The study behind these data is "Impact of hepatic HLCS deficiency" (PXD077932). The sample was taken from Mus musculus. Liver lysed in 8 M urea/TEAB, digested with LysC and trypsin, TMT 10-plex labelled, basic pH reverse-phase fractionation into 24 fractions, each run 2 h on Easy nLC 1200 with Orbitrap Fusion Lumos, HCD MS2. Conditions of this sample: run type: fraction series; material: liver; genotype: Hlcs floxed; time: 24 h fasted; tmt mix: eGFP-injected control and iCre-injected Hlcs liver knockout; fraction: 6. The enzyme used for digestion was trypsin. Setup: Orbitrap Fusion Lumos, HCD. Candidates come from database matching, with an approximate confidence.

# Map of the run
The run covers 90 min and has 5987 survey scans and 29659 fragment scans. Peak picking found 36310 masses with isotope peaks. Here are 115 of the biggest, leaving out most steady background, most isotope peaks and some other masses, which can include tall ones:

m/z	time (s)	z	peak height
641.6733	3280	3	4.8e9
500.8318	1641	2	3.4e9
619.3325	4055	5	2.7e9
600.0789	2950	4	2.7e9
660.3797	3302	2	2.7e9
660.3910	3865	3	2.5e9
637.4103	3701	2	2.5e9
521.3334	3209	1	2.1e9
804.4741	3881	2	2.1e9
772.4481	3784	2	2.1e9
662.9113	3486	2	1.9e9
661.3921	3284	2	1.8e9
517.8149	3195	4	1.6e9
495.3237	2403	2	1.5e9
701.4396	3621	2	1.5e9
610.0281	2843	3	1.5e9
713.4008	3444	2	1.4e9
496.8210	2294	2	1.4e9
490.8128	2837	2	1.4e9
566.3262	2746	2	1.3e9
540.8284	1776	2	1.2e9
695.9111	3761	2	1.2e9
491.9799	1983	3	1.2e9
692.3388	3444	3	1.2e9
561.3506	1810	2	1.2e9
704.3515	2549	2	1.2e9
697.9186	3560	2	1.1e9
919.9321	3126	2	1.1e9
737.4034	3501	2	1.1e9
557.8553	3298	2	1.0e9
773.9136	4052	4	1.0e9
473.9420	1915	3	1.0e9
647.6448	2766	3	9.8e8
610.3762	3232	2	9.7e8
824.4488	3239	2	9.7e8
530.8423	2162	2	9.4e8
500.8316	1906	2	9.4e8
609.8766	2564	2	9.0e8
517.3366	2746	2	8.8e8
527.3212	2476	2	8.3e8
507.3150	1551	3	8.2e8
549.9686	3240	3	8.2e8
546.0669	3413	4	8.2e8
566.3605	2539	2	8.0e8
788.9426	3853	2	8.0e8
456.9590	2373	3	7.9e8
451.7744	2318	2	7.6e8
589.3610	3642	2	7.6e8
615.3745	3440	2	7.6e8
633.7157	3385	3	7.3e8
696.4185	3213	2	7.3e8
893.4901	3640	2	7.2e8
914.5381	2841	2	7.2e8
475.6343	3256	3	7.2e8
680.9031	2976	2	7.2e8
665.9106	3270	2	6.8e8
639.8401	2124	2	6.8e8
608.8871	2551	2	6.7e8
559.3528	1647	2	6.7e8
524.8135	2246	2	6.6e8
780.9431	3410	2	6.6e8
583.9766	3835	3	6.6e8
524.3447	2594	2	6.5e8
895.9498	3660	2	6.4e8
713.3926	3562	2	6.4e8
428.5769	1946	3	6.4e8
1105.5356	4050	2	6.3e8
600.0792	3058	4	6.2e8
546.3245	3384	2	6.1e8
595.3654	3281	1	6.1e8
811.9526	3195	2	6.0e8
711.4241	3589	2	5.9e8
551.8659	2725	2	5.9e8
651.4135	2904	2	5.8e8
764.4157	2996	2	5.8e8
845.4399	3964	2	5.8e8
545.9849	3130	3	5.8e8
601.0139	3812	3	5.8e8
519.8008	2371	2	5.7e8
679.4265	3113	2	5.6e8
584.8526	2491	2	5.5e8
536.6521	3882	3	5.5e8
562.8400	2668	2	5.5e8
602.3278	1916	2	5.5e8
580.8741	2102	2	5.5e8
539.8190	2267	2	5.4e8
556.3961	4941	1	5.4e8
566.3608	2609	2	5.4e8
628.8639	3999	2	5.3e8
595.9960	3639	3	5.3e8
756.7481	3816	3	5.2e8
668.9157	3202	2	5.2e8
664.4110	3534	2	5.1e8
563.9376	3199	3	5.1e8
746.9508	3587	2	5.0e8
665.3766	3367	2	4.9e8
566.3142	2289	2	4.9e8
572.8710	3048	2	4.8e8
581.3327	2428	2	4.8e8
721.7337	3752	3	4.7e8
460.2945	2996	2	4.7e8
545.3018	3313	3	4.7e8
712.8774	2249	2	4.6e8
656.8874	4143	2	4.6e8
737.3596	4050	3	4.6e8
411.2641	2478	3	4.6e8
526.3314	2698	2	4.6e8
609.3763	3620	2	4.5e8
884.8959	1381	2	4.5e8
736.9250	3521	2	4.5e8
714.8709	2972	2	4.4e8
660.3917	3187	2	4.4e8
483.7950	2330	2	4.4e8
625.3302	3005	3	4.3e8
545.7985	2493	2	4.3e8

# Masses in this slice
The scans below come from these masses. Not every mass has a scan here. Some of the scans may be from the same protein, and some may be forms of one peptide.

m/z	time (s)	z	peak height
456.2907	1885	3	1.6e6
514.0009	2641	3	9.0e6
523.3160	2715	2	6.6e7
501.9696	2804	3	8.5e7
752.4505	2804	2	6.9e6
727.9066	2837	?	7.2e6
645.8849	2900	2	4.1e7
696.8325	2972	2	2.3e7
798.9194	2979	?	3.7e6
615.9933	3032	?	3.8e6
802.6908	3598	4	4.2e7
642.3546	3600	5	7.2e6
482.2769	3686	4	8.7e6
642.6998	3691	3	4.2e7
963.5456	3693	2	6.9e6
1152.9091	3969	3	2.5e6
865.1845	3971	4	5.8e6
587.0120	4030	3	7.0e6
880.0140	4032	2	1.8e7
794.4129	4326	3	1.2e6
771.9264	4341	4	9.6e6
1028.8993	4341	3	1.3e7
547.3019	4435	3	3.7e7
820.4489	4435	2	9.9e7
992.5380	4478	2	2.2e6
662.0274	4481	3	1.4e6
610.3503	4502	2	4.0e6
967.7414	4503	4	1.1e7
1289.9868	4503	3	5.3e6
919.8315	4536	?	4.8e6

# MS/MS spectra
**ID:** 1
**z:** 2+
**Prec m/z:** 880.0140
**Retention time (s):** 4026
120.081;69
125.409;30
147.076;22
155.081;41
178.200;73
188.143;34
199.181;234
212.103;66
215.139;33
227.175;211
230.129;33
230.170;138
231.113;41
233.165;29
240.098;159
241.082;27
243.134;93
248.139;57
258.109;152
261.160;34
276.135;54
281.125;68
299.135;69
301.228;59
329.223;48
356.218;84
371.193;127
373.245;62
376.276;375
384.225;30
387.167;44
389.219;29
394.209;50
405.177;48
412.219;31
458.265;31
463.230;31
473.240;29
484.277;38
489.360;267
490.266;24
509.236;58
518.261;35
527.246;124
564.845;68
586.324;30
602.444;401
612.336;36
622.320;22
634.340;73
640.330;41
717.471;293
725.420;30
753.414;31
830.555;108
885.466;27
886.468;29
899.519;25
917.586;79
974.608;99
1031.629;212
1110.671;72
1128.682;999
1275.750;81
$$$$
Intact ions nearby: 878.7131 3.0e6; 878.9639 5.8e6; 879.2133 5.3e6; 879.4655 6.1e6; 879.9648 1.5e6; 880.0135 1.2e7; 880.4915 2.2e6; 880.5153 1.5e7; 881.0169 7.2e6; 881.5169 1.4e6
Rank 1: ILEQFPGGSIDLLK(tmt)
How sure: 0.99
Next best: none
Annotated peaks:
y1 +K(tmt) 376.276
y2 +L 489.360
y3 +L 602.444
y4 +D 717.471
y5 +I 830.555
y6 +S 917.586
y7 +G 974.608
y8 +G 1031.629
y9 +P 1128.682
y9^2+ 564.845
y10 +F 1275.750
b2 +IL 227.175
b3 +E 356.218
b4 +Q 484.277
y9-18 1110.671
a2 199.181
int. PG 155.081
int. PGG 212.103
int. LE-28 215.139
int. EQ-18 240.098
int. LE 243.134
int. QF-28 248.139
int. EQ 258.109
int. QF 276.135
int. PGGS 299.135
int. LEQ 371.193
int. EQF-18 387.167
int. EQF 405.177
int. PGGSI 412.219
int. LEQF 518.261
int. PGGSID 527.246
imm(F) 120.081
whole tag 230.170

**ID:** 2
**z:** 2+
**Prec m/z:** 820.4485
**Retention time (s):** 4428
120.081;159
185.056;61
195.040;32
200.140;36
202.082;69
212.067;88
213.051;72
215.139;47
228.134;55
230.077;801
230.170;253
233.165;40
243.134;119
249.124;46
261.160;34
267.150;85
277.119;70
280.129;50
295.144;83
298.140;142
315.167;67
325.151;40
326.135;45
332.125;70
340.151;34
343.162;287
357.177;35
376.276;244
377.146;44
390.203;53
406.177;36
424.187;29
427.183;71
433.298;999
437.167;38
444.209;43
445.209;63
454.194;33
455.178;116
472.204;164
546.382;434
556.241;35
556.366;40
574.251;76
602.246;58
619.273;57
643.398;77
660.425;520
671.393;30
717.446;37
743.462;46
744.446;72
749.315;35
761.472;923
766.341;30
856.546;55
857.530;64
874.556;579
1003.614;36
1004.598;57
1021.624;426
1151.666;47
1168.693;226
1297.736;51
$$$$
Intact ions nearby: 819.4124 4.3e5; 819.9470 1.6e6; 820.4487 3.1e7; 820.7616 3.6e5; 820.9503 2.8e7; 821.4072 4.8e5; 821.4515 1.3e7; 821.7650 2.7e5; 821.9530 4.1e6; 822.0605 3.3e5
Rank 1: DNLEFFLTNLGK(tmt)
How sure: 0.99
Next best: none
Annotated peaks:
y1 +K(tmt) 376.276
y2 +G 433.298
y3 +L 546.382
y4 +N 660.425
y5 +T 761.472
y6 +L 874.556
y7 +F 1021.624
y8 +F 1168.693
y9 +E 1297.736
b2 +DN 230.077
b3 +L 343.162
b4 +E 472.204
b5 +F 619.273
b6 +F 766.341
y4-17 643.398
y5-18 743.462
y5-17 744.446
y6-18 856.546
y6-17 857.530
y7-18 1003.614
y7-17 1004.598
y8-17 1151.666
b2-18 212.067
b2-17 213.051
b3-18 325.151
b3-17 326.135
b4-18 454.194
b4-17 455.178
b5-17 602.246
b6-17 749.315
a2 202.082
a3 315.167
a4 444.209
int. NL-28 200.140
int. LT 215.139
int. NL 228.134
int. FL-28 233.165
int. LE 243.134
int. EF-28 249.124
int. FL 261.160
int. FF-28 267.150
int. EF 277.119
int. FF 295.144
int. NLE 357.177
int. LEF 390.203
int. EFF-18 406.177
int. EFF 424.187
imm(F) 120.081
whole tag 230.170

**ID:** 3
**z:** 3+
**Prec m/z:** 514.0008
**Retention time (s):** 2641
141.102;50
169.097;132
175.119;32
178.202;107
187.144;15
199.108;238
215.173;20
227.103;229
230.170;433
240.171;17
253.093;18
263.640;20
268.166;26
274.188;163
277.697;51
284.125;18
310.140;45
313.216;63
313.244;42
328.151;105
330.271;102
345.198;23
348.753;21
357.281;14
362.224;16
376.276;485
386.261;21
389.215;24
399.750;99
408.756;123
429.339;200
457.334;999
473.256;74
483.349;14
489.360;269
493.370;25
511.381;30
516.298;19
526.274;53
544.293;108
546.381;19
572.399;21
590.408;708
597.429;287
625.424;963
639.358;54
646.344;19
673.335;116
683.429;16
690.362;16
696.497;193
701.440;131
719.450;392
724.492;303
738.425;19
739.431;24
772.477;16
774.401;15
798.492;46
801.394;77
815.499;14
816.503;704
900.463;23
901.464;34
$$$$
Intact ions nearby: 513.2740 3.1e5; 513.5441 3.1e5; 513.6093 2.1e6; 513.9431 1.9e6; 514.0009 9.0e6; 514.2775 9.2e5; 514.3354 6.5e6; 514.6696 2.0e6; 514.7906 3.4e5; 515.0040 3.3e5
Rank 1: K(tmt)VPAVPETLK(tmt)
How sure: 0.98
Next best: none
Annotated peaks:
y1 +K(tmt) 376.276
y2 +L 489.360
y3 +T 590.408
y4 +E 719.450
y5 +P 816.503
y5^2+ 408.756
b2 +K(tmt)V 457.334
b3^2+ +P 277.697
b4 +A 625.424
b4^2+ 313.216
b5 +V 724.492
y3-18 572.399
y4-18 701.440
y5-18 798.492
y5-18^2+ 399.750
a1 330.271
a2 429.339
a4 597.429
a5 696.497
int. PA-28 141.102
int. PA 169.097
int. PE-28 199.108
int. PE 227.103
int. VPA 268.166
int. PET-18 310.140
int. PET 328.151
whole tag 230.170

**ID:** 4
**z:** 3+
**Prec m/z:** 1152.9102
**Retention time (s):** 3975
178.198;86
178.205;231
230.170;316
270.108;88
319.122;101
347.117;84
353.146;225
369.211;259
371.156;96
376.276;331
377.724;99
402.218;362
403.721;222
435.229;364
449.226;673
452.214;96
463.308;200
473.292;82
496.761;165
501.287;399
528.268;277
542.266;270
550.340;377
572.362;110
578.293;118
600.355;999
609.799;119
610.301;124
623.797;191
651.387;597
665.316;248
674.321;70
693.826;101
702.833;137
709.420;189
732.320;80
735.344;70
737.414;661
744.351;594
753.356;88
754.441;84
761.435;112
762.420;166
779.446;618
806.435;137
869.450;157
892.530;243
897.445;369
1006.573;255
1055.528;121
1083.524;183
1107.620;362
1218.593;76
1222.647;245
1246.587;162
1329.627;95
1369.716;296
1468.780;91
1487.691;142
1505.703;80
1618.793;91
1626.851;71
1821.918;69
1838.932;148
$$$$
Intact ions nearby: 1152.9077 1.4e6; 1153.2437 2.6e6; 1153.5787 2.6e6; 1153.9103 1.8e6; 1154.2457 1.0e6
Rank 1: (tmt)-GDVVHC(cam)WYTGTLPDGTVFDTNIQTSSK(tmt)
How sure: 0.99
Next best: none
Annotated peaks:
y1 +K(tmt) 376.276
y2 +S 463.308
y3 +S 550.340
y4 +T 651.387
y5 +Q 779.446
y6 +I 892.530
y7 +N 1006.573
y8 +T 1107.620
y9 +D 1222.647
y10 +F 1369.716
y11 +V 1468.780
y13 +GT 1626.851
y15 +PD 1838.932
b2 +(tmt)-GD 402.218
b3 +V 501.287
b4 +V 600.355
b5 +H 737.414
b5^2+ 369.211
b6 +C(cam) 897.445
b6^2+ 449.226
b7 +W 1083.524
b7^2+ 542.266
b8 +Y 1246.587
b8^2+ 623.797
b9^2+ +T 674.321
b10^2+ +G 702.833
b11 +T 1505.703
b11^2+ 753.356
b12 +L 1618.793
y5-18 761.435
y5-17 762.420
y15-17 1821.918
b9-18 1329.627
b9-18^2+ 665.316
b10-18^2+ 693.826
b11-18 1487.691
b11-18^2+ 744.351
a3 473.292
a4 572.362
a5 709.420
a6 869.450
a7 1055.528
a8 1218.593
int. PDG 270.108
int. C(cam)W-28 319.122
int. C(cam)W 347.117
int. PDGT 371.156
whole tag 230.170

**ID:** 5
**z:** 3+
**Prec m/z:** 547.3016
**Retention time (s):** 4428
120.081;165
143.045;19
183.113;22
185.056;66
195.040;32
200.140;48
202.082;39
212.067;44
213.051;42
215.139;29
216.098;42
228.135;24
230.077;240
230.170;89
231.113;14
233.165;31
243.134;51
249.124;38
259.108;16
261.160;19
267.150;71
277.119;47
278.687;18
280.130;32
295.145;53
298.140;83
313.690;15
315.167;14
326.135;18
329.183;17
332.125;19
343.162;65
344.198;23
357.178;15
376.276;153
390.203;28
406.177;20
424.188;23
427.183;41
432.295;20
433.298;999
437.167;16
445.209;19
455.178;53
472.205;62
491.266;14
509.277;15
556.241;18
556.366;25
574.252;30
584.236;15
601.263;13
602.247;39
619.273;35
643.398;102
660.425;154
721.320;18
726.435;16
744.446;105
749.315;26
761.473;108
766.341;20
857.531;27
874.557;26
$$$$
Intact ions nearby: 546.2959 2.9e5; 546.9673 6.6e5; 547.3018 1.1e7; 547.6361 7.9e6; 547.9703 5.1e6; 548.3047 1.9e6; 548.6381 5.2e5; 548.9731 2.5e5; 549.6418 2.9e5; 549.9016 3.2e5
The same neutral mass as scan 2, in a different charge state and at about the same time. Recurring here: scan 2's b4, b5, b6, y1, y2, y4, y5 and y6.
Rank 1: DNLEFFLTNLGK(tmt)
How sure: 0.99
Next best: none
Annotated peaks:
y1 +K(tmt) 376.276
y2 +G 433.298
y4 +NL 660.425
y5 +T 761.473
y6 +L 874.557
b2 +DN 230.077
b3 +L 343.162
b4 +E 472.205
b5 +F 619.273
b6 +F 766.341
y4-17 643.398
y5-17 744.446
y6-17 857.531
b2-18 212.067
b2-17 213.051
b3-17 326.135
b4-17 455.178
b5-18 601.263
b5-17 602.247
b6-17 749.315
a2 202.082
a3 315.167
int. NL-28 200.140
int. LT 215.139
int. TN 216.098
int. NL 228.135
int. FL-28 233.165
int. LE 243.134
int. EF-28 249.124
int. EF-18 259.108
int. FL 261.160
int. FF-28 267.150
int. EF 277.119
int. FF 295.145
int. LTN 329.183
int. NLE 357.178
int. LEF 390.203
int. EFF-18 406.177
int. EFF 424.188
int. FFLT 509.277
imm(F) 120.081
whole tag 230.170

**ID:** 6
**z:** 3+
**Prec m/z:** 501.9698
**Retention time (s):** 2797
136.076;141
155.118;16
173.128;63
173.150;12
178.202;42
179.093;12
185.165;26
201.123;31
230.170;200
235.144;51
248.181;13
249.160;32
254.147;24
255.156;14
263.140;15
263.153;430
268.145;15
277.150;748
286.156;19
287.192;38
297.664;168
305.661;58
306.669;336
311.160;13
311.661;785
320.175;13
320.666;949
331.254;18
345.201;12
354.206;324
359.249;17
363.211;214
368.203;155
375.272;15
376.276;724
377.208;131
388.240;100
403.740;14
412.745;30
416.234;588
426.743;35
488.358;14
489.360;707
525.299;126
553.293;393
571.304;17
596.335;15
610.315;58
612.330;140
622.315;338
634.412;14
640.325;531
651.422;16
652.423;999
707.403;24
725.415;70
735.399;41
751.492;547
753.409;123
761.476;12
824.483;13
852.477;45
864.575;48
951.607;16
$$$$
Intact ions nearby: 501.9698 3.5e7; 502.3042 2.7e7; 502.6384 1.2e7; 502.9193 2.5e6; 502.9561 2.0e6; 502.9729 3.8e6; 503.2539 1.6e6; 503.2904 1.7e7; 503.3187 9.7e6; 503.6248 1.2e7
Rank 1: (tmt)-GEHSIVYLK(tmt)
How sure: 0.99
Next best: none
Annotated peaks:
y1 +K(tmt) 376.276
y2 +L 489.360
y3 +Y 652.423
y4 +V 751.492
y5 +I 864.575
y6 +S 951.607
b1 +(tmt)-G 287.192
b2 +E 416.234
b3 +H 553.293
b3^2+ 277.150
b4 +S 640.325
b4^2+ 320.666
b5 +I 753.409
b5^2+ 377.208
b6 +V 852.477
b6^2+ 426.743
y1-17 359.249
y3-18 634.412
b3-18^2+ 268.145
b4-18 622.315
b4-18^2+ 311.661
b5-18 735.399
b5-18^2+ 368.203
a2 388.240
a3 525.299
a4 612.330
a5 725.415
a6 824.483
int. SI-28 173.128
int. SI 201.123
int. VY-28 235.144
int. VY 263.140
imm(Y) 136.076
whole tag 230.170

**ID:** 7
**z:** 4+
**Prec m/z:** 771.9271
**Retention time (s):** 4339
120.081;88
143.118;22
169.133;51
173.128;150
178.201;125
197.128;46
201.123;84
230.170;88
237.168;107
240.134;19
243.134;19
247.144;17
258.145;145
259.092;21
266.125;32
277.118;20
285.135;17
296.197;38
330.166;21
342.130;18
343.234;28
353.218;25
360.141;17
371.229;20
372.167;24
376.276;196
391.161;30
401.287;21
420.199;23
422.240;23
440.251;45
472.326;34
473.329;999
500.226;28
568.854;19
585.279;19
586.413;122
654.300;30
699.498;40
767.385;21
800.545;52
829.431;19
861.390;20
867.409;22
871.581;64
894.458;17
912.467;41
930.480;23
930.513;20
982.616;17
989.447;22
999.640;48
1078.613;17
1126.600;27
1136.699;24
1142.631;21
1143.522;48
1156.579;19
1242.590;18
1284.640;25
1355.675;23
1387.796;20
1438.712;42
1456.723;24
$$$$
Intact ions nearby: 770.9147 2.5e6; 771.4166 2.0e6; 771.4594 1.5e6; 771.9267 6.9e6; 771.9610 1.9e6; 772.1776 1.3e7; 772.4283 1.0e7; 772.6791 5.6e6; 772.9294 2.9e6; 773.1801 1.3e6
Rank 1: SLGLSLEETPVVFENVSFHQATILPK(tmt)
How sure: 0.99
Next best: none
Annotated peaks:
y1 +K(tmt) 376.276
y2 +P 473.329
y2^2+ 237.168
y3 +L 586.413
y4 +I 699.498
y5 +T 800.545
y6 +A 871.581
y7 +Q 999.640
y8 +H 1136.699
y8^2+ 568.854
y14^2+ 930.513
b2 +SL 201.123
b3 +G 258.145
b4 +L 371.229
b8 829.431
b9 +T 930.480
b11 +PV 1126.600
y7-17 982.616
b3-18 240.134
b4-18 353.218
b5-18 440.251
b9-18 912.467
a2 173.128
a4 343.234
int. PV-28 169.133
int. PV 197.128
int. LE 243.134
int. VF 247.144
int. EE 259.092
int. HQ 266.125
int. FE 277.118
int. FH 285.135
int. PVV 296.197
int. SLE 330.166
int. EET-18 342.130
int. EET 360.141
int. SFH 372.167
int. FEN 391.161
int. SFHQ 500.226
imm(F) 120.081
whole tag 230.170

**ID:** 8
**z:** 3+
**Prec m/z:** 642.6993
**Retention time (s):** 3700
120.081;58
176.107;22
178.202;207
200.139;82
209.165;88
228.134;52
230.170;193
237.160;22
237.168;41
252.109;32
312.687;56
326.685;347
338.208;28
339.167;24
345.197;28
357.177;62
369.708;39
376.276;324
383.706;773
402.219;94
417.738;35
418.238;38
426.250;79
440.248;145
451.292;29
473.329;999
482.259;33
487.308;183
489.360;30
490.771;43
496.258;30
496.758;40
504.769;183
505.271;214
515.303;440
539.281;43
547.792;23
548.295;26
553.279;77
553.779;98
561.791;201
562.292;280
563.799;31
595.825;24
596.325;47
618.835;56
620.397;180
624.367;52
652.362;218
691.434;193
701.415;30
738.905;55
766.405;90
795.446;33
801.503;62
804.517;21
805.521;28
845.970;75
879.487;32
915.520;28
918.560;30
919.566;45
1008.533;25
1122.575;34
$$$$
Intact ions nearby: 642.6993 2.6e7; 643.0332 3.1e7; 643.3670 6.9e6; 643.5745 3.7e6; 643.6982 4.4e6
Rank 1: (tmt)-DGIHNLENIAFPK(tmt)
How sure: 0.99
Next best: none
Annotated peaks:
y1 +K(tmt) 376.276
y2 +P 473.329
y2^2+ 237.168
y3 +F 620.397
y4 +A 691.434
y5 +I 804.517
y6 +N 918.560
b1 +(tmt)-D 345.197
b2 +G 402.219
b3 +I 515.303
b4 +H 652.362
b4^2+ 326.685
b5 +N 766.405
b5^2+ 383.706
b6 +L 879.487
b6^2+ 440.248
b7 +E 1008.533
b7^2+ 504.769
b8 +N 1122.575
b8^2+ 561.791
b7-17^2+ 496.258
b8-17^2+ 553.279
a3 487.308
a4 624.367
int. NL-28 200.139
int. NL 228.134
int. HN 252.109
int. NLE-18 339.167
int. NLE 357.177
imm(F) 120.081
whole tag 230.170
b7^2+ iso1 505.271
b8-17^2+ iso1 553.779
b8^2+ iso1 562.292

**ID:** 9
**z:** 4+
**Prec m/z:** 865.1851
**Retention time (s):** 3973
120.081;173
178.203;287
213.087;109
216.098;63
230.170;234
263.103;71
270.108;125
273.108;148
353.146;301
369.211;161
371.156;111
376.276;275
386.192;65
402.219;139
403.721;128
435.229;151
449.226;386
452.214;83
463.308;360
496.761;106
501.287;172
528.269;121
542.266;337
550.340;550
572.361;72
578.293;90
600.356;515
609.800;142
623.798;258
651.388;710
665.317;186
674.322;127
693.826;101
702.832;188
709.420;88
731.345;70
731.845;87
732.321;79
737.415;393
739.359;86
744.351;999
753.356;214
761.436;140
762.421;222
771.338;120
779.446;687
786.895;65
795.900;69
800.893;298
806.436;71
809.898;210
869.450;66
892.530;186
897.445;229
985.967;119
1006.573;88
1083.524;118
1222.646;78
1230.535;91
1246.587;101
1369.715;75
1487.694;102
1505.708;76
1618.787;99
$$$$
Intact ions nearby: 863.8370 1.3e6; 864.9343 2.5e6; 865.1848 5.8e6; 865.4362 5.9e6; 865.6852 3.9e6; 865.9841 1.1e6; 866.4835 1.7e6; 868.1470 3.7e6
Rank 1: (tmt)-GDVVHC(cam)WYTGTLPDGTVFDTNIQTSSK(tmt) picked at isotope +1
How sure: 0.99
Next best: none
Annotated peaks:
y1 +K(tmt) 376.276
y2 +S 463.308
y3 +S 550.340
y4 +T 651.388
y5 +Q 779.446
y6 +I 892.530
y7 +N 1006.573
y9 +DT 1222.646
y10 +F 1369.715
b2 +(tmt)-GD 402.219
b3 +V 501.287
b4 +V 600.356
b5 +H 737.415
b5^2+ 369.211
b6 +C(cam) 897.445
b6^2+ 449.226
b7 +W 1083.524
b7^2+ 542.266
b8 +Y 1246.587
b8^2+ 623.798
b9^2+ +T 674.322
b10^2+ +G 702.832
b11 +T 1505.708
b11^2+ 753.356
b12 +L 1618.787
b12^2+ 809.898
y5-18 761.436
y5-17 762.421
b9-18^2+ 665.317
b10-18^2+ 693.826
b11-18 1487.694
b11-18^2+ 744.351
b12-18^2+ 800.893
b16-18^2+ 985.967
a4 572.361
a5 709.420
a6 869.450
int. PD 213.087
int. TN 216.098
int. FD 263.103
int. PDG 270.108
int. PDGT 371.156
imm(F) 120.081
whole tag 230.170

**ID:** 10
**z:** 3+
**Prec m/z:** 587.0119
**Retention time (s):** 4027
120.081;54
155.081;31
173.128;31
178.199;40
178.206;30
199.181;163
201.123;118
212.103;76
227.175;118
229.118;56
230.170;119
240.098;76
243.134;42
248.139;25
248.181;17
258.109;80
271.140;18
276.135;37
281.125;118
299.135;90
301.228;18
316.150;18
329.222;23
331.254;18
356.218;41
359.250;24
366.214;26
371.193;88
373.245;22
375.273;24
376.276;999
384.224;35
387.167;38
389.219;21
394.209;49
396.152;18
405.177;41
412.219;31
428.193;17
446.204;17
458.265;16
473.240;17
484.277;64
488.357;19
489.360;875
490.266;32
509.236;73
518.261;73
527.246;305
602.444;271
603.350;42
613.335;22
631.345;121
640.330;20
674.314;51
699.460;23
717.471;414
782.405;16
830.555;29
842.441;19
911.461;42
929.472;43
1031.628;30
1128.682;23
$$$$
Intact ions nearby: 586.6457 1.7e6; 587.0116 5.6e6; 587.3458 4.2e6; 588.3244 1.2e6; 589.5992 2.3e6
Same neutral mass as scan 1, in a different charge state and at about the same time. Shared peaks include that scan's b4, y1, y2, y3, y4, y5, y8 and y9.
Rank 1: ILEQFPGGSIDLLK(tmt)
How sure: 0.99
Next best: none
Annotated peaks:
y1 +K(tmt) 376.276
y2 +L 489.360
y3 +L 602.444
y4 +D 717.471
y5 +I 830.555
y8 +GGS 1031.628
y9 +P 1128.682
b2 +IL 227.175
b3 +E 356.218
b4 +Q 484.277
b5 +F 631.345
b8 +PGG 842.441
b9 +S 929.472
y1-17 359.250
y4-18 699.460
b5-18 613.335
b9-18 911.461
a2 199.181
a5 603.350
int. PG 155.081
int. SI-28 173.128
int. SI 201.123
int. PGG 212.103
int. ID 229.118
int. EQ-18 240.098
int. LE 243.134
int. QF-28 248.139
int. EQ 258.109
int. QF 276.135
int. PGGS 299.135
int. SID 316.150
int. LEQ 371.193
int. EQF-18 387.167
int. EQF 405.177
int. PGGSI 412.219
int. LEQF 518.261
int. PGGSID 527.246
imm(F) 120.081
whole tag 230.170

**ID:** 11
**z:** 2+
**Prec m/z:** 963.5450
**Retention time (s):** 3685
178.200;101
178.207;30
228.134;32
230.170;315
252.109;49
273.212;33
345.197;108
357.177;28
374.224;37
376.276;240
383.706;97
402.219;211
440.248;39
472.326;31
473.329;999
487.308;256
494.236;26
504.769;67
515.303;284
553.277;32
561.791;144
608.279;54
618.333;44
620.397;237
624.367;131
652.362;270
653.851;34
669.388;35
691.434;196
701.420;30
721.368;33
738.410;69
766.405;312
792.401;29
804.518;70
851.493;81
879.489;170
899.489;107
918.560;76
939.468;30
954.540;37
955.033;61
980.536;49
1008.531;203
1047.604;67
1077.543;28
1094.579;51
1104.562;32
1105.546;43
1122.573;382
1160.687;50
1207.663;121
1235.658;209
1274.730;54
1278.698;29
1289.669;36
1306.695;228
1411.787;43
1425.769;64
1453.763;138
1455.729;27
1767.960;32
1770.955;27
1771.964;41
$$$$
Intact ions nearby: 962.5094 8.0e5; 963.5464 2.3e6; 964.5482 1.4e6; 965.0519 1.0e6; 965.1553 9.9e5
Same neutral mass as scan 8, in a different charge state and at about the same time. Recurring here: scan 8's b8, b8^2+, y1, y2, y3, y4, y5 and y6.
Rank 1: (tmt)-DGIHNLENIAFPK(tmt)
How sure: 0.99
Next best: none
Annotated peaks:
y1 +K(tmt) 376.276
y2 +P 473.329
y3 +F 620.397
y4 +A 691.434
y5 +I 804.518
y6 +N 918.560
y7 +E 1047.604
y8 +L 1160.687
y9 +N 1274.730
y10 +H 1411.787
b1 +(tmt)-D 345.197
b2 +G 402.219
b3 +I 515.303
b4 +H 652.362
b5 +N 766.405
b6 +L 879.489
b6^2+ 440.248
b7 +E 1008.531
b7^2+ 504.769
b8 +N 1122.573
b8^2+ 561.791
b9 +I 1235.658
b9^2+ 618.333
b10 +A 1306.695
b10^2+ 653.851
b11 +F 1453.763
b8-18 1104.562
b8-17 1105.546
b8-17^2+ 553.277
b10-17 1289.669
a2 374.224
a3 487.308
a4 624.367
a5 738.410
a6 851.493
a7 980.536
a8 1094.579
a9 1207.663
a10 1278.698
a11 1425.769
parent-18^2+ 954.540
parent-17^2+ 955.033
int. NL 228.134
int. HN 252.109
int. NLE 357.177
int. HNLE 494.236
whole tag 230.170

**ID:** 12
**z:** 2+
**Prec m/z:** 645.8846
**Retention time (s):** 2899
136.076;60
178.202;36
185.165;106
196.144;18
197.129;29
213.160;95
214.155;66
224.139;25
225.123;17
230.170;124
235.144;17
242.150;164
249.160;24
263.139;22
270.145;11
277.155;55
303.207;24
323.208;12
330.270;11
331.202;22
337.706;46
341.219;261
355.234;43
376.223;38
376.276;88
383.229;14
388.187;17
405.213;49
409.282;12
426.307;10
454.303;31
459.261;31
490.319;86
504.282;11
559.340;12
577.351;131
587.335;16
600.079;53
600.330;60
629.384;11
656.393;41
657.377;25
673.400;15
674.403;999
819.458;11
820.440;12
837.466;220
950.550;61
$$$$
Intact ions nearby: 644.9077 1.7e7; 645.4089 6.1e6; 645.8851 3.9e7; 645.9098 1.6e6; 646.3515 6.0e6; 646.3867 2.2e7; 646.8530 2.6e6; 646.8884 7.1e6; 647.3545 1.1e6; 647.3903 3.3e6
Rank 1: VLQLYPSNK(tmt)
How sure: 0.99
Next best: none
Annotated peaks:
y1 +K(tmt) 376.276
y2 +N 490.319
y3 +S 577.351
y4 +P 674.403
y4^2+ 337.706
y5 +Y 837.466
y6 +L 950.550
b2 +VL 213.160
b3 +Q 341.219
b4 +L 454.303
y3-18 559.340
y4-18 656.393
y4-17 657.377
y5-18 819.458
y5-17 820.440
b3-18 323.208
a2 185.165
a4 426.307
int. LQ-28 214.155
int. LQ 242.150
int. LY-28 249.160
int. LY 277.155
int. LQL 355.234
int. QLY 405.213
imm(Y) 136.076
whole tag 230.170

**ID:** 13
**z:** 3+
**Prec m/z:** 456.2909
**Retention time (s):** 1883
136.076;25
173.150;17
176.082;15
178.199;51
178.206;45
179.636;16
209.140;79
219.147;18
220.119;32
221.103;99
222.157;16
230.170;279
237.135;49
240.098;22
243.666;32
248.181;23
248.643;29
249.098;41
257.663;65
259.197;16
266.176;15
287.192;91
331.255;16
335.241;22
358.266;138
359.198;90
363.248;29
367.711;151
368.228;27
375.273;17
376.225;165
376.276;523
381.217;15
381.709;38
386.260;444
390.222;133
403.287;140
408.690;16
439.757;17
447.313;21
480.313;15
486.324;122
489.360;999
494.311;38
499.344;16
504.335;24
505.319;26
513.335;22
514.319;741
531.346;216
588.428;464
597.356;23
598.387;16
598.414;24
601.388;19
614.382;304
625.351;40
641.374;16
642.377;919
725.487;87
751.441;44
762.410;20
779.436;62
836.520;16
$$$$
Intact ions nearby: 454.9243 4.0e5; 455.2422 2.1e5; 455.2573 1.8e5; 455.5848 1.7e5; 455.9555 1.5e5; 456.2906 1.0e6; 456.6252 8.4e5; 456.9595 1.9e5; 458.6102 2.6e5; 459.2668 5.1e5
Rank 1: (tmt)-GVQQHVLK(tmt)
How sure: 0.99
Next best: none
Annotated peaks:
y1 +K(tmt) 376.276
y2 +L 489.360
y3 +V 588.428
y4 +H 725.487
y4^2+ 363.248
b1 +(tmt)-G 287.192
b2 +V 386.260
b3 +Q 514.319
b4 +Q 642.377
b5 +H 779.436
b5^2+ 390.222
b6^2+ +V 439.757
y5-17 836.520
b4-17 625.351
b5-17 762.410
b5-18^2+ 381.217
b5-17^2+ 381.709
a1 259.197
a2 358.266
a3 486.324
a4 614.382
a5 751.441
int. HV-28 209.140
int. HV 237.135
whole tag 230.170

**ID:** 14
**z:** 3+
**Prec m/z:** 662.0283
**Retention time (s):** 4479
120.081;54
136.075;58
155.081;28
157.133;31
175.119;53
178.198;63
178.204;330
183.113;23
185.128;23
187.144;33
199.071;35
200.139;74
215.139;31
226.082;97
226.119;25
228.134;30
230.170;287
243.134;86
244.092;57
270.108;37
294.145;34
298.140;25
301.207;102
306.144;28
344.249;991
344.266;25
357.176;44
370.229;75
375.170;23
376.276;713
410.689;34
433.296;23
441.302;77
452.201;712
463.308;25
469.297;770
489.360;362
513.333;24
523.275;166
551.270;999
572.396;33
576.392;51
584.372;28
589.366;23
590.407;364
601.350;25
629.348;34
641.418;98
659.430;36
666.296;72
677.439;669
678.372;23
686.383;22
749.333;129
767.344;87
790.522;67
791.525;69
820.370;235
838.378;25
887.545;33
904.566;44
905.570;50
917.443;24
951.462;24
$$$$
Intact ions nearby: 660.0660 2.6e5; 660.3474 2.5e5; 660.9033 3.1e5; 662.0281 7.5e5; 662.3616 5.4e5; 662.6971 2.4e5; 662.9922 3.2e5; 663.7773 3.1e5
Rank 1: (tmt)-AC(triox)VDTALENLSTLK(tmt)
How sure: 0.90
Next best: none
Annotated peaks:
y1 +K(tmt) 376.276
y2 +L 489.360
y3 +T 590.407
y4 +S 677.439
y5 +L 790.522
y6 +N 904.566
b1 +(tmt)-A 301.207
b2 +C(triox) 452.201
b3 +V 551.270
b4 +D 666.296
b5 +T 767.344
b6 +A 838.378
b7 +L 951.462
y3-18 572.396
y4-18 659.430
y6-17 887.545
b5-18 749.333
b6-18 820.370
a3 523.275
int. AL-28 157.133
int. AL 185.128
int. TL-28 187.144
int. NL-28 200.139
int. TL 215.139
int. EN-18 226.082
int. NL 228.134
int. LE 243.134
int. EN 244.092
int. LEN 357.176
whole tag 230.170
y5 iso1 791.525
y6 iso1 905.570

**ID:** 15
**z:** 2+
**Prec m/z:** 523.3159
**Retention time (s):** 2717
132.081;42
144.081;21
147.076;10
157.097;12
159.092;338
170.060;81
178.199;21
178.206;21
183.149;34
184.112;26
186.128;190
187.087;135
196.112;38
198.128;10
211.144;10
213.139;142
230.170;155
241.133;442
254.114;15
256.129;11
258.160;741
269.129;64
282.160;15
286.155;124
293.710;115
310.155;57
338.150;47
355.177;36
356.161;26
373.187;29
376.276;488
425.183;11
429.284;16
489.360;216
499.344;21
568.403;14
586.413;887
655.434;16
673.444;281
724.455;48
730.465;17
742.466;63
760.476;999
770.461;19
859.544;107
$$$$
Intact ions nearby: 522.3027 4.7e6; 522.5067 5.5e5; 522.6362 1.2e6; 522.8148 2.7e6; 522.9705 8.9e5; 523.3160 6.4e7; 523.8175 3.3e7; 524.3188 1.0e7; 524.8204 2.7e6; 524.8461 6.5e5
Rank 1: WVSSPLK(tmt)
How sure: 0.99
Next best: none
Annotated peaks:
y1 +K(tmt) 376.276
y2 +L 489.360
y3 +P 586.413
y4 +S 673.444
y5 +S 760.476
y6 +V 859.544
b2 +WV 286.155
b3 +S 373.187
y3-18 568.403
y4-18 655.434
y5-18 742.466
b3-18 355.177
a2 258.160
int. PL-28 183.149
int. PL 211.144
imm(W) 159.092
whole tag 230.170

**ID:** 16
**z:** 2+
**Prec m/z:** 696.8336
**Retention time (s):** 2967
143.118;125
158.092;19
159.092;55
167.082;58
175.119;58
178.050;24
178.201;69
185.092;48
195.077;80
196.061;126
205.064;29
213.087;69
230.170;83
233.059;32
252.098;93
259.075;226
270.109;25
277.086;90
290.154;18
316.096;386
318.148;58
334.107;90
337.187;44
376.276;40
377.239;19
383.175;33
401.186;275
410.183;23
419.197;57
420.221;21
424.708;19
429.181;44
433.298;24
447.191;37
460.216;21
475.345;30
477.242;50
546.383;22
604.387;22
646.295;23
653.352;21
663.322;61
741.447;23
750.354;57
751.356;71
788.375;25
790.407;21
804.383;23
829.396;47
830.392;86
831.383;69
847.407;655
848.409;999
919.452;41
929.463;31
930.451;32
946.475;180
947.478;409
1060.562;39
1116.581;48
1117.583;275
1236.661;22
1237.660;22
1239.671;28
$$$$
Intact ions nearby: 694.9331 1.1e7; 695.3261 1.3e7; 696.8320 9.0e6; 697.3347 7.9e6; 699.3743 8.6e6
Rank 1: EM(ox)GIVPSWGGTSR
How sure: 0.99
Next best: none
Annotated peaks:
y1 +R 175.119
y4 +GTS 420.221
y5 +G 477.242
y6 +W 663.322
y7 +S 750.354
y8 +P 847.407
y9 +V 946.475
y11 +GI 1116.581
b2 +EM(ox) 277.086
b3 +G 334.107
b4 +I 447.191
y1-17 158.092
y5-17 460.216
y6-17 646.295
y8-18 829.396
b2-64 213.087
b2-18 259.075
b3-64 270.109
b3-18 316.096
b4-18 429.181
a4 419.197
int. M(ox)GI 318.148
imm(W) 159.092

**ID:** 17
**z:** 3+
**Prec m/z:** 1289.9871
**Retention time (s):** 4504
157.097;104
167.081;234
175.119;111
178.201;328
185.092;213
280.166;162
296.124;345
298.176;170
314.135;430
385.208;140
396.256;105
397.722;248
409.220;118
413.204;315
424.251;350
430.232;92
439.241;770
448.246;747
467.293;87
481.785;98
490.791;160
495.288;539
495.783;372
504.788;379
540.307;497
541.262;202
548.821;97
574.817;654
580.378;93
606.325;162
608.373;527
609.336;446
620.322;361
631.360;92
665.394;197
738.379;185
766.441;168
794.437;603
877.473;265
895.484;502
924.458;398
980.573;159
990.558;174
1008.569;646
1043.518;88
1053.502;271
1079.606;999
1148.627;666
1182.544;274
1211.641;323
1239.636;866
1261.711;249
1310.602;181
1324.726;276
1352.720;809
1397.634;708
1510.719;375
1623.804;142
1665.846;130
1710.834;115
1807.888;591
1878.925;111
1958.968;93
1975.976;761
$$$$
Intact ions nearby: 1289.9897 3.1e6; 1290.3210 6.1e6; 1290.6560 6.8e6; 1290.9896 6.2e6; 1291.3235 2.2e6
Rank 1: (tmt)-GHALGETLAC(cam)LPSEVQPAPSLLSQEEWESLFSR
How sure: 0.99
Next best: none
Annotated peaks:
y1 +R 175.119
y3 +FS 409.220
y5 +SL 609.336
y6 +E 738.379
y7 +W 924.458
y8 +E 1053.502
y9 +E 1182.544
y10 +Q 1310.602
y11 +S 1397.634
y12 +L 1510.719
y13 +L 1623.804
y14 +S 1710.834
y15 +P 1807.888
y16 +A 1878.925
y17 +P 1975.976
b2 +(tmt)-GH 424.251
b3 +A 495.288
b4 +L 608.373
b5 +G 665.394
b6 +E 794.437
b6^2+ 397.722
b7 +T 895.484
b7^2+ 448.246
b8 +L 1008.569
b8^2+ 504.788
b9 +A 1079.606
b9^2+ 540.307
b10 +C(cam) 1239.636
b10^2+ 620.322
b11 +L 1352.720
b14 +PSE 1665.846
y17-17 1958.968
y18-18^2+ 1043.518
b7-18 877.473
b7-18^2+ 439.241
b8-18 990.558
b8-18^2+ 495.783
a2 396.256
a3 467.293
a4 580.378
a6 766.441
a8 980.573
a10 1211.641
a11 1324.726
int. PS-28 157.097
int. PS-18 167.081
int. PS 185.092
int. LPS-18 280.166
int. PSE-18 296.124
int. LPS 298.176
int. PSE 314.135
int. PSEV 413.204
int. PSEVQ 541.262

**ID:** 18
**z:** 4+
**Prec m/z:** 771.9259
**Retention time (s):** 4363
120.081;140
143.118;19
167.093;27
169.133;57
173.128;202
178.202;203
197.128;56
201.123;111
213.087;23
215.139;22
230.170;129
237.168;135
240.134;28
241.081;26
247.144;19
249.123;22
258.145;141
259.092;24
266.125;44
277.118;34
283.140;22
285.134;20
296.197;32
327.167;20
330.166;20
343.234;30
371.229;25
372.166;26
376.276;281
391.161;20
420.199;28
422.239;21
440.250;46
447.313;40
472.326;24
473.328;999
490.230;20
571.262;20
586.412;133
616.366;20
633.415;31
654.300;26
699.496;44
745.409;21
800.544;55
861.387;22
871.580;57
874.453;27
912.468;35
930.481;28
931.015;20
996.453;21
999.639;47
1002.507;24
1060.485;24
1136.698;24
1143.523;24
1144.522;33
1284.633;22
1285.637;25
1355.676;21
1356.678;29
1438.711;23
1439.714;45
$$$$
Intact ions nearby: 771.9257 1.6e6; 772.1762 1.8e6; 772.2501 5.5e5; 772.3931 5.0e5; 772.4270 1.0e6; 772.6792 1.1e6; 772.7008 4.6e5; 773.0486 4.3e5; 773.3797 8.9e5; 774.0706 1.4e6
Same precursor as scan 7 and at about the same time. Shared peaks include that scan's y2, y2^2+, y3, y4, y5, y6, y7 and y8.
Rank 1: SLGLSLEETPVVFENVSFHQATILPK(tmt)
How sure: 0.90
Next best: none
Annotated peaks:
y1 +K(tmt) 376.276
y2 +P 473.328
y2^2+ 237.168
y3 +L 586.412
y4 +I 699.496
y5 +T 800.544
y6 +A 871.580
y7 +Q 999.639
y8 +H 1136.698
b2 +SL 201.123
b3 +G 258.145
b4 +L 371.229
b9 930.481
b3-18 240.134
b5-18 440.250
b9-18 912.468
a2 173.128
a4 343.234
int. PV-28 169.133
int. PV 197.128
int. TI 215.139
int. EE-18 241.081
int. VF 247.144
int. FE-28 249.123
int. EE 259.092
int. HQ 266.125
int. FE 277.118
int. FH 285.134
int. PVV 296.197
int. SLE 330.166
int. SFH 372.166
int. FEN 391.161
int. VFEN 490.230
imm(F) 120.081
whole tag 230.170

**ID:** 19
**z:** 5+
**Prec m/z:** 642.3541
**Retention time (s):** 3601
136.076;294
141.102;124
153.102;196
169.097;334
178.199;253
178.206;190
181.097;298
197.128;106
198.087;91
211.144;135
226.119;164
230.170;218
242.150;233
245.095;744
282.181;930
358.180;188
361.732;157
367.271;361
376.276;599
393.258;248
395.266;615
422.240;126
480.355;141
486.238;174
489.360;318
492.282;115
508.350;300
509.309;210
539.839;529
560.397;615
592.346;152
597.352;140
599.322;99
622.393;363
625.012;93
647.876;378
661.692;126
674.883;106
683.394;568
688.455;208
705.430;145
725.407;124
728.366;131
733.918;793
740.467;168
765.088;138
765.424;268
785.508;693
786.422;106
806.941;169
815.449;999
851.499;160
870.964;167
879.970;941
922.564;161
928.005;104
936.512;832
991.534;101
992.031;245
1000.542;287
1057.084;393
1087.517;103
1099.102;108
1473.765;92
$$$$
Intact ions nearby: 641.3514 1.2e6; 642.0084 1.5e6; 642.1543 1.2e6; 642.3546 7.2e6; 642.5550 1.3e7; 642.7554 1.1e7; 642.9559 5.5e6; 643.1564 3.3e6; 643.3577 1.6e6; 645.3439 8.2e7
Rank 1: IPALLNTQPM(ox)LQLEYTATDRHPQALK(tmt)
How sure: 0.95
Next best: none
Annotated peaks:
y1 +K(tmt) 376.276
y2 +L 489.360
y3 +A 560.397
y4 +Q 688.455
y5 +P 785.508
y5^2+ 393.258
y6 +H 922.564
y7^2+ +R 539.839
y8^2+ +D 597.352
y9^2+ +T 647.876
y10^2+ +A 683.394
y11^2+ +T 733.918
y12^2+ +Y 815.449
y13^2+ +E 879.970
y14^2+ +L 936.512
y15^2+ +Q 1000.542
y16^2+ +L 1057.084
y18^3+ +PM(ox) 786.422
b2 +IP 211.144
b3 +A 282.181
b4 +L 395.266
b5 +L 508.350
b6 +N 622.393
b8 +TQ 851.499
y10-17^2+ 674.883
y11-17^2+ 725.407
y12-17^2+ 806.941
y13-18^2+ 870.964
y14-17^2+ 928.005
y15-18^2+ 991.534
y15-17^2+ 992.031
b7-18 705.430
a4 367.271
a5 480.355
int. PA-28 141.102
int. PA 169.097
int. QP 226.119
int. LQ 242.150
int. PM(ox) 245.095
int. PM(ox)L 358.180
int. QPM(ox)L 486.238
int. PALLN 509.309
int. PM(ox)LQL 599.322
int. PM(ox)LQLE 728.366
imm(Y) 136.076
whole tag 230.170

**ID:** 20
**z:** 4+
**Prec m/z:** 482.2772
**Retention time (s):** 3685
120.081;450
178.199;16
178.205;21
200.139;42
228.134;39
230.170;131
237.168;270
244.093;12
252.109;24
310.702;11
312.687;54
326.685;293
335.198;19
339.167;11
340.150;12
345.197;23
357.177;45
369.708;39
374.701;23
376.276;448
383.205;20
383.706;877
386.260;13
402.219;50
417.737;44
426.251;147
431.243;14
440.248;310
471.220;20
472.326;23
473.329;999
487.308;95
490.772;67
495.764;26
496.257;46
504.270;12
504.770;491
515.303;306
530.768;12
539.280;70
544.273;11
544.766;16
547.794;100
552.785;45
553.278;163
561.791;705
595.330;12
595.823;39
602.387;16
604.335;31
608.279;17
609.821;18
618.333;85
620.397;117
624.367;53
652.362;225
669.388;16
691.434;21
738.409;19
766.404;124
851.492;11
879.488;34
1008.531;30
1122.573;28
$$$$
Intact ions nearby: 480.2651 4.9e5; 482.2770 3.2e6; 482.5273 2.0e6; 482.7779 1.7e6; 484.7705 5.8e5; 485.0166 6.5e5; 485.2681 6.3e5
The same neutral mass as scan 8, at another charge and at about the same time. The peaks in common include scan 8's b7^2+, b8, b8^2+, y1, y2, y2^2+, y3 and y4.
Rank 1: (tmt)-DGIHNLENIAFPK(tmt)
How sure: 0.99
Next best: none
Annotated peaks:
y1 +K(tmt) 376.276
y2 +P 473.329
y2^2+ 237.168
y3 +F 620.397
y3^2+ 310.702
y4 +A 691.434
b1 +(tmt)-D 345.197
b2 +G 402.219
b3 +I 515.303
b4 +H 652.362
b4^2+ 326.685
b5 +N 766.404
b5^2+ 383.706
b6 +L 879.488
b6^2+ 440.248
b7 +E 1008.531
b7^2+ 504.770
b8 +N 1122.573
b8^2+ 561.791
b9^2+ +I 618.333
y3-18 602.387
b5-18^2+ 374.701
b6-18^2+ 431.243
b7-18^2+ 495.764
b7-17^2+ 496.257
b8-18^2+ 552.785
b8-17^2+ 553.278
b9-17^2+ 609.821
a3 487.308
a4 624.367
a5 738.409
a6 851.492
int. NL-28 200.139
int. NL 228.134
int. EN 244.093
int. HN 252.109
int. NLE-18 339.167
int. NLE 357.177
int. NLEN 471.220
imm(F) 120.081
whole tag 230.170

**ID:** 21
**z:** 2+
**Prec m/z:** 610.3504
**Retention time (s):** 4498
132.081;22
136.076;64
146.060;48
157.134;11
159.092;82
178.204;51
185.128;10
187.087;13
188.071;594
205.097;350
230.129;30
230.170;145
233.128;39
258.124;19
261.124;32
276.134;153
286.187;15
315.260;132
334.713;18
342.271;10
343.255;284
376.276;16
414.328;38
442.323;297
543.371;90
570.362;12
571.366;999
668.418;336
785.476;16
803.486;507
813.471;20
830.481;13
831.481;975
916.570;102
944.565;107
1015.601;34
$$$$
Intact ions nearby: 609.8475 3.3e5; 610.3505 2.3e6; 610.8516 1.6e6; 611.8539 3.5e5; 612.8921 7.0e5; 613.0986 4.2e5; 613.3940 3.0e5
Rank 1: (tmt)-IVEPYIAW
How sure: 0.99
Next best: none
Annotated peaks:
y1 +W 205.097
y2 +A 276.134
b1 +(tmt)-I 343.255
b2 +V 442.323
b3 +E 571.366
b4 +P 668.418
b5 +Y 831.481
b6 +I 944.565
b7 +A 1015.601
y1-18 187.087
y2-18 258.124
b5-18 813.471
a1 315.260
a2 414.328
a3 543.371
a5 803.486
a6 916.570
int. IA-28 157.134
int. IA 185.128
int. PY-28 233.128
int. PY 261.124
imm(Y) 136.076
imm(W) 159.092
whole tag 230.170

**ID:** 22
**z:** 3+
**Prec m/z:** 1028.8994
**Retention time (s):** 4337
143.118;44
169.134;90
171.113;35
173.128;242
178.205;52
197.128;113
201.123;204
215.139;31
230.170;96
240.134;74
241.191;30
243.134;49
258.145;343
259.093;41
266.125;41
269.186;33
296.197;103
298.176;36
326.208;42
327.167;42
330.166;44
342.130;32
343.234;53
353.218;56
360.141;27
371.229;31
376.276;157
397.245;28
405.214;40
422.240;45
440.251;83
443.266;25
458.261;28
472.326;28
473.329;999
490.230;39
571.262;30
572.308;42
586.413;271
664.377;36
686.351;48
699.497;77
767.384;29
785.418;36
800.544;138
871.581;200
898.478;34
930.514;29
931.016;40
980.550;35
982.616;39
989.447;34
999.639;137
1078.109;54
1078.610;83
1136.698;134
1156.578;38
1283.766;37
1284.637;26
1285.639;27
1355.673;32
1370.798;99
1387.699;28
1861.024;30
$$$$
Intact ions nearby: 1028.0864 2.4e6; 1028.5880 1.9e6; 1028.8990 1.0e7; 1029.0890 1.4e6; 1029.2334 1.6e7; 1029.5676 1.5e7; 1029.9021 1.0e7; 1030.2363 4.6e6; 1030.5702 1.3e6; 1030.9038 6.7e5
The same neutral mass as scan 18, at another charge and at about the same time. Shared peaks include scan 18's y1, y2, y3, y4, y5, y6, y7 and y8.
Rank 1: SLGLSLEETPVVFENVSFHQATILPK(tmt)
How sure: 0.99
Next best: none
Annotated peaks:
y1 +K(tmt) 376.276
y2 +P 473.329
y3 +L 586.413
y4 +I 699.497
y5 +T 800.544
y6 +A 871.581
y7 +Q 999.639
y8 +H 1136.698
y9 +F 1283.766
y10 +S 1370.798
y14^2+ 930.514
y17^2+ +PVV 1078.109
b2 +SL 201.123
b3 +G 258.145
b4 +L 371.229
b5 +S 458.261
y7-17 982.616
b3-18 240.134
b4-18 353.218
b5-18 440.251
a2 173.128
a4 343.234
int. LG-28 143.118
int. PV-28 169.134
int. LG 171.113
int. PV 197.128
int. TI 215.139
int. LE 243.134
int. EE 259.093
int. HQ 266.125
int. PVV 296.197
int. TPV 298.176
int. SLE 330.166
int. EET-18 342.130
int. EET 360.141
int. TPVV 397.245
int. PVVF 443.266
int. VFEN 490.230
int. PVVFE 572.308
int. PVVFEN 686.351
whole tag 230.170
y14^2+ iso1 931.016
y17^2+ iso1 1078.610

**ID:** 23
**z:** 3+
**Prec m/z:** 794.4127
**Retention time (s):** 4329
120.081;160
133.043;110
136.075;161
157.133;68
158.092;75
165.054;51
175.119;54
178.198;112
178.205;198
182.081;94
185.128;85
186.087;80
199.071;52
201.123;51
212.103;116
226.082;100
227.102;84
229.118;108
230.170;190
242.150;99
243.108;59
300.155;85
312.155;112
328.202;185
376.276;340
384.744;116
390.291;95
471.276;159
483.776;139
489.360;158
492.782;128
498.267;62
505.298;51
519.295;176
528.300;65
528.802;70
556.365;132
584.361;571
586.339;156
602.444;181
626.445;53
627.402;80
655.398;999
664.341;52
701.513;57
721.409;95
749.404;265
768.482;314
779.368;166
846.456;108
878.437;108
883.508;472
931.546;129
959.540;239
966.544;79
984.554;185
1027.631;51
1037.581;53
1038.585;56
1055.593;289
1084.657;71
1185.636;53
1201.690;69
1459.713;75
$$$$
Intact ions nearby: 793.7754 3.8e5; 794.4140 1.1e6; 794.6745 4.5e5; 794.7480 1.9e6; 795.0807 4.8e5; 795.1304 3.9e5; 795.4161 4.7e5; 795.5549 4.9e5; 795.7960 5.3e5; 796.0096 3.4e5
Rank 1: (tmt)-GPSIALDTAC(cam)SSSLLALQNAY
How sure: 0.90
Next best: none
Annotated peaks:
y1 +Y 182.081
b3 +(tmt)-GPS 471.276
b4 +I 584.361
b5 +A 655.398
b6 +L 768.482
b7 +D 883.508
b8 +T 984.554
b9 +A 1055.593
b8-18 966.544
b9-18 1037.581
a4 556.365
a5 627.402
int. ALD 300.155
imm(C(cam)) 133.043
imm(Y) 136.075
whole tag 230.170
b9-18 iso1 1038.585

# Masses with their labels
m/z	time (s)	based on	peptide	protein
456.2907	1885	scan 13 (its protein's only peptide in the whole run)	(tmt)-GVQQHVLK(tmt)	Rasa1 (rests on one peptide)
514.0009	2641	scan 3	K(tmt)VPAVPETLK(tmt)	Rpl7
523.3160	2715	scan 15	WVSSPLK(tmt)	Fasn (or a close relative)
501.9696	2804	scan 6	(tmt)-GEHSIVYLK(tmt)	Fkbp4
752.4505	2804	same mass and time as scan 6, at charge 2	(tmt)-GEHSIVYLK(tmt)	Fkbp4
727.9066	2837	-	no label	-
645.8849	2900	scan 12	VLQLYPSNK(tmt)	Fkbp4
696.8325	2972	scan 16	EM(ox)GIVPSWGGTSR	Echdc1
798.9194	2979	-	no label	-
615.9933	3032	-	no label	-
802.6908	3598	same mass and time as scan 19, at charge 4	IPALLNTQPM(ox)LQLEYTATDRHPQALK(tmt)	Fasn
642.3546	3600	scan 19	IPALLNTQPM(ox)LQLEYTATDRHPQALK(tmt)	Fasn
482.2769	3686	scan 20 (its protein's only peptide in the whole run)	(tmt)-DGIHNLENIAFPK(tmt)	Psmb2 (rests on one peptide)
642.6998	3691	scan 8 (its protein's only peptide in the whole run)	(tmt)-DGIHNLENIAFPK(tmt)	Psmb2 (rests on one peptide)
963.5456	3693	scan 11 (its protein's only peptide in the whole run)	(tmt)-DGIHNLENIAFPK(tmt)	Psmb2 (rests on one peptide)
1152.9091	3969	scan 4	(tmt)-GDVVHC(cam)WYTGTLPDGTVFDTNIQTSSK(tmt)	Fkbp3
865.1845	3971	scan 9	(tmt)-GDVVHC(cam)WYTGTLPDGTVFDTNIQTSSK(tmt) picked at isotope +1	Fkbp3
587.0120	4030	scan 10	ILEQFPGGSIDLLK(tmt)	Echdc1
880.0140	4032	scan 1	ILEQFPGGSIDLLK(tmt)	Echdc1
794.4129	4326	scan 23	(tmt)-GPSIALDTAC(cam)SSSLLALQNAY	Fasn
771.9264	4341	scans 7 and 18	SLGLSLEETPVVFENVSFHQATILPK(tmt)	Fasn
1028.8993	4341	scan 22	SLGLSLEETPVVFENVSFHQATILPK(tmt)	Fasn
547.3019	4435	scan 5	DNLEFFLTNLGK(tmt)	Fasn
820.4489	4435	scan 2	DNLEFFLTNLGK(tmt)	Fasn
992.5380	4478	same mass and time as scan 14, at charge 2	(tmt)-AC(triox)VDTALENLSTLK(tmt)	Fasn
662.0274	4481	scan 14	(tmt)-AC(triox)VDTALENLSTLK(tmt)	Fasn
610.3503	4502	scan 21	(tmt)-IVEPYIAW	Rpl7
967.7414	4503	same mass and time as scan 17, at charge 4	(tmt)-GHALGETLAC(cam)LPSEVQPAPSLLSQEEWESLFSR	Fasn
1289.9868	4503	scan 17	(tmt)-GHALGETLAC(cam)LPSEVQPAPSLLSQEEWESLFSR	Fasn
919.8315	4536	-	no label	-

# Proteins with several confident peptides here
- Scans 1, 10 and 16: 2 peptides of Ethylmalonyl-CoA decarboxylase (Echdc1, Q9D9V3). These scans cover residues 61-74 and 201-213 of its 322 residues.
- Scans 2, 5, 7, 14, 15, 17, 18, 19, 22 and 23: 7 peptides of Fatty acid synthase (Fasn, P19096). These scans cover residues 152-172, 791-802, 902-927, 1221-1234, 1251-1276, 1345-1377 and 1539-1545 of its 2504 residues. 1 of the peptides could also come from a close relative.
- Scans 3 and 21: 2 peptides of Large ribosomal subunit protein uL30 (Rpl7, P14148). These scans cover residues 32-41 and 157-164 of its 270 residues.
- Scans 6 and 12: 2 peptides of Peptidyl-prolyl cis-trans isomerase FKBP4 (Fkbp4, P30416). These scans cover residues 214-222 and 379-387 of its 458 residues.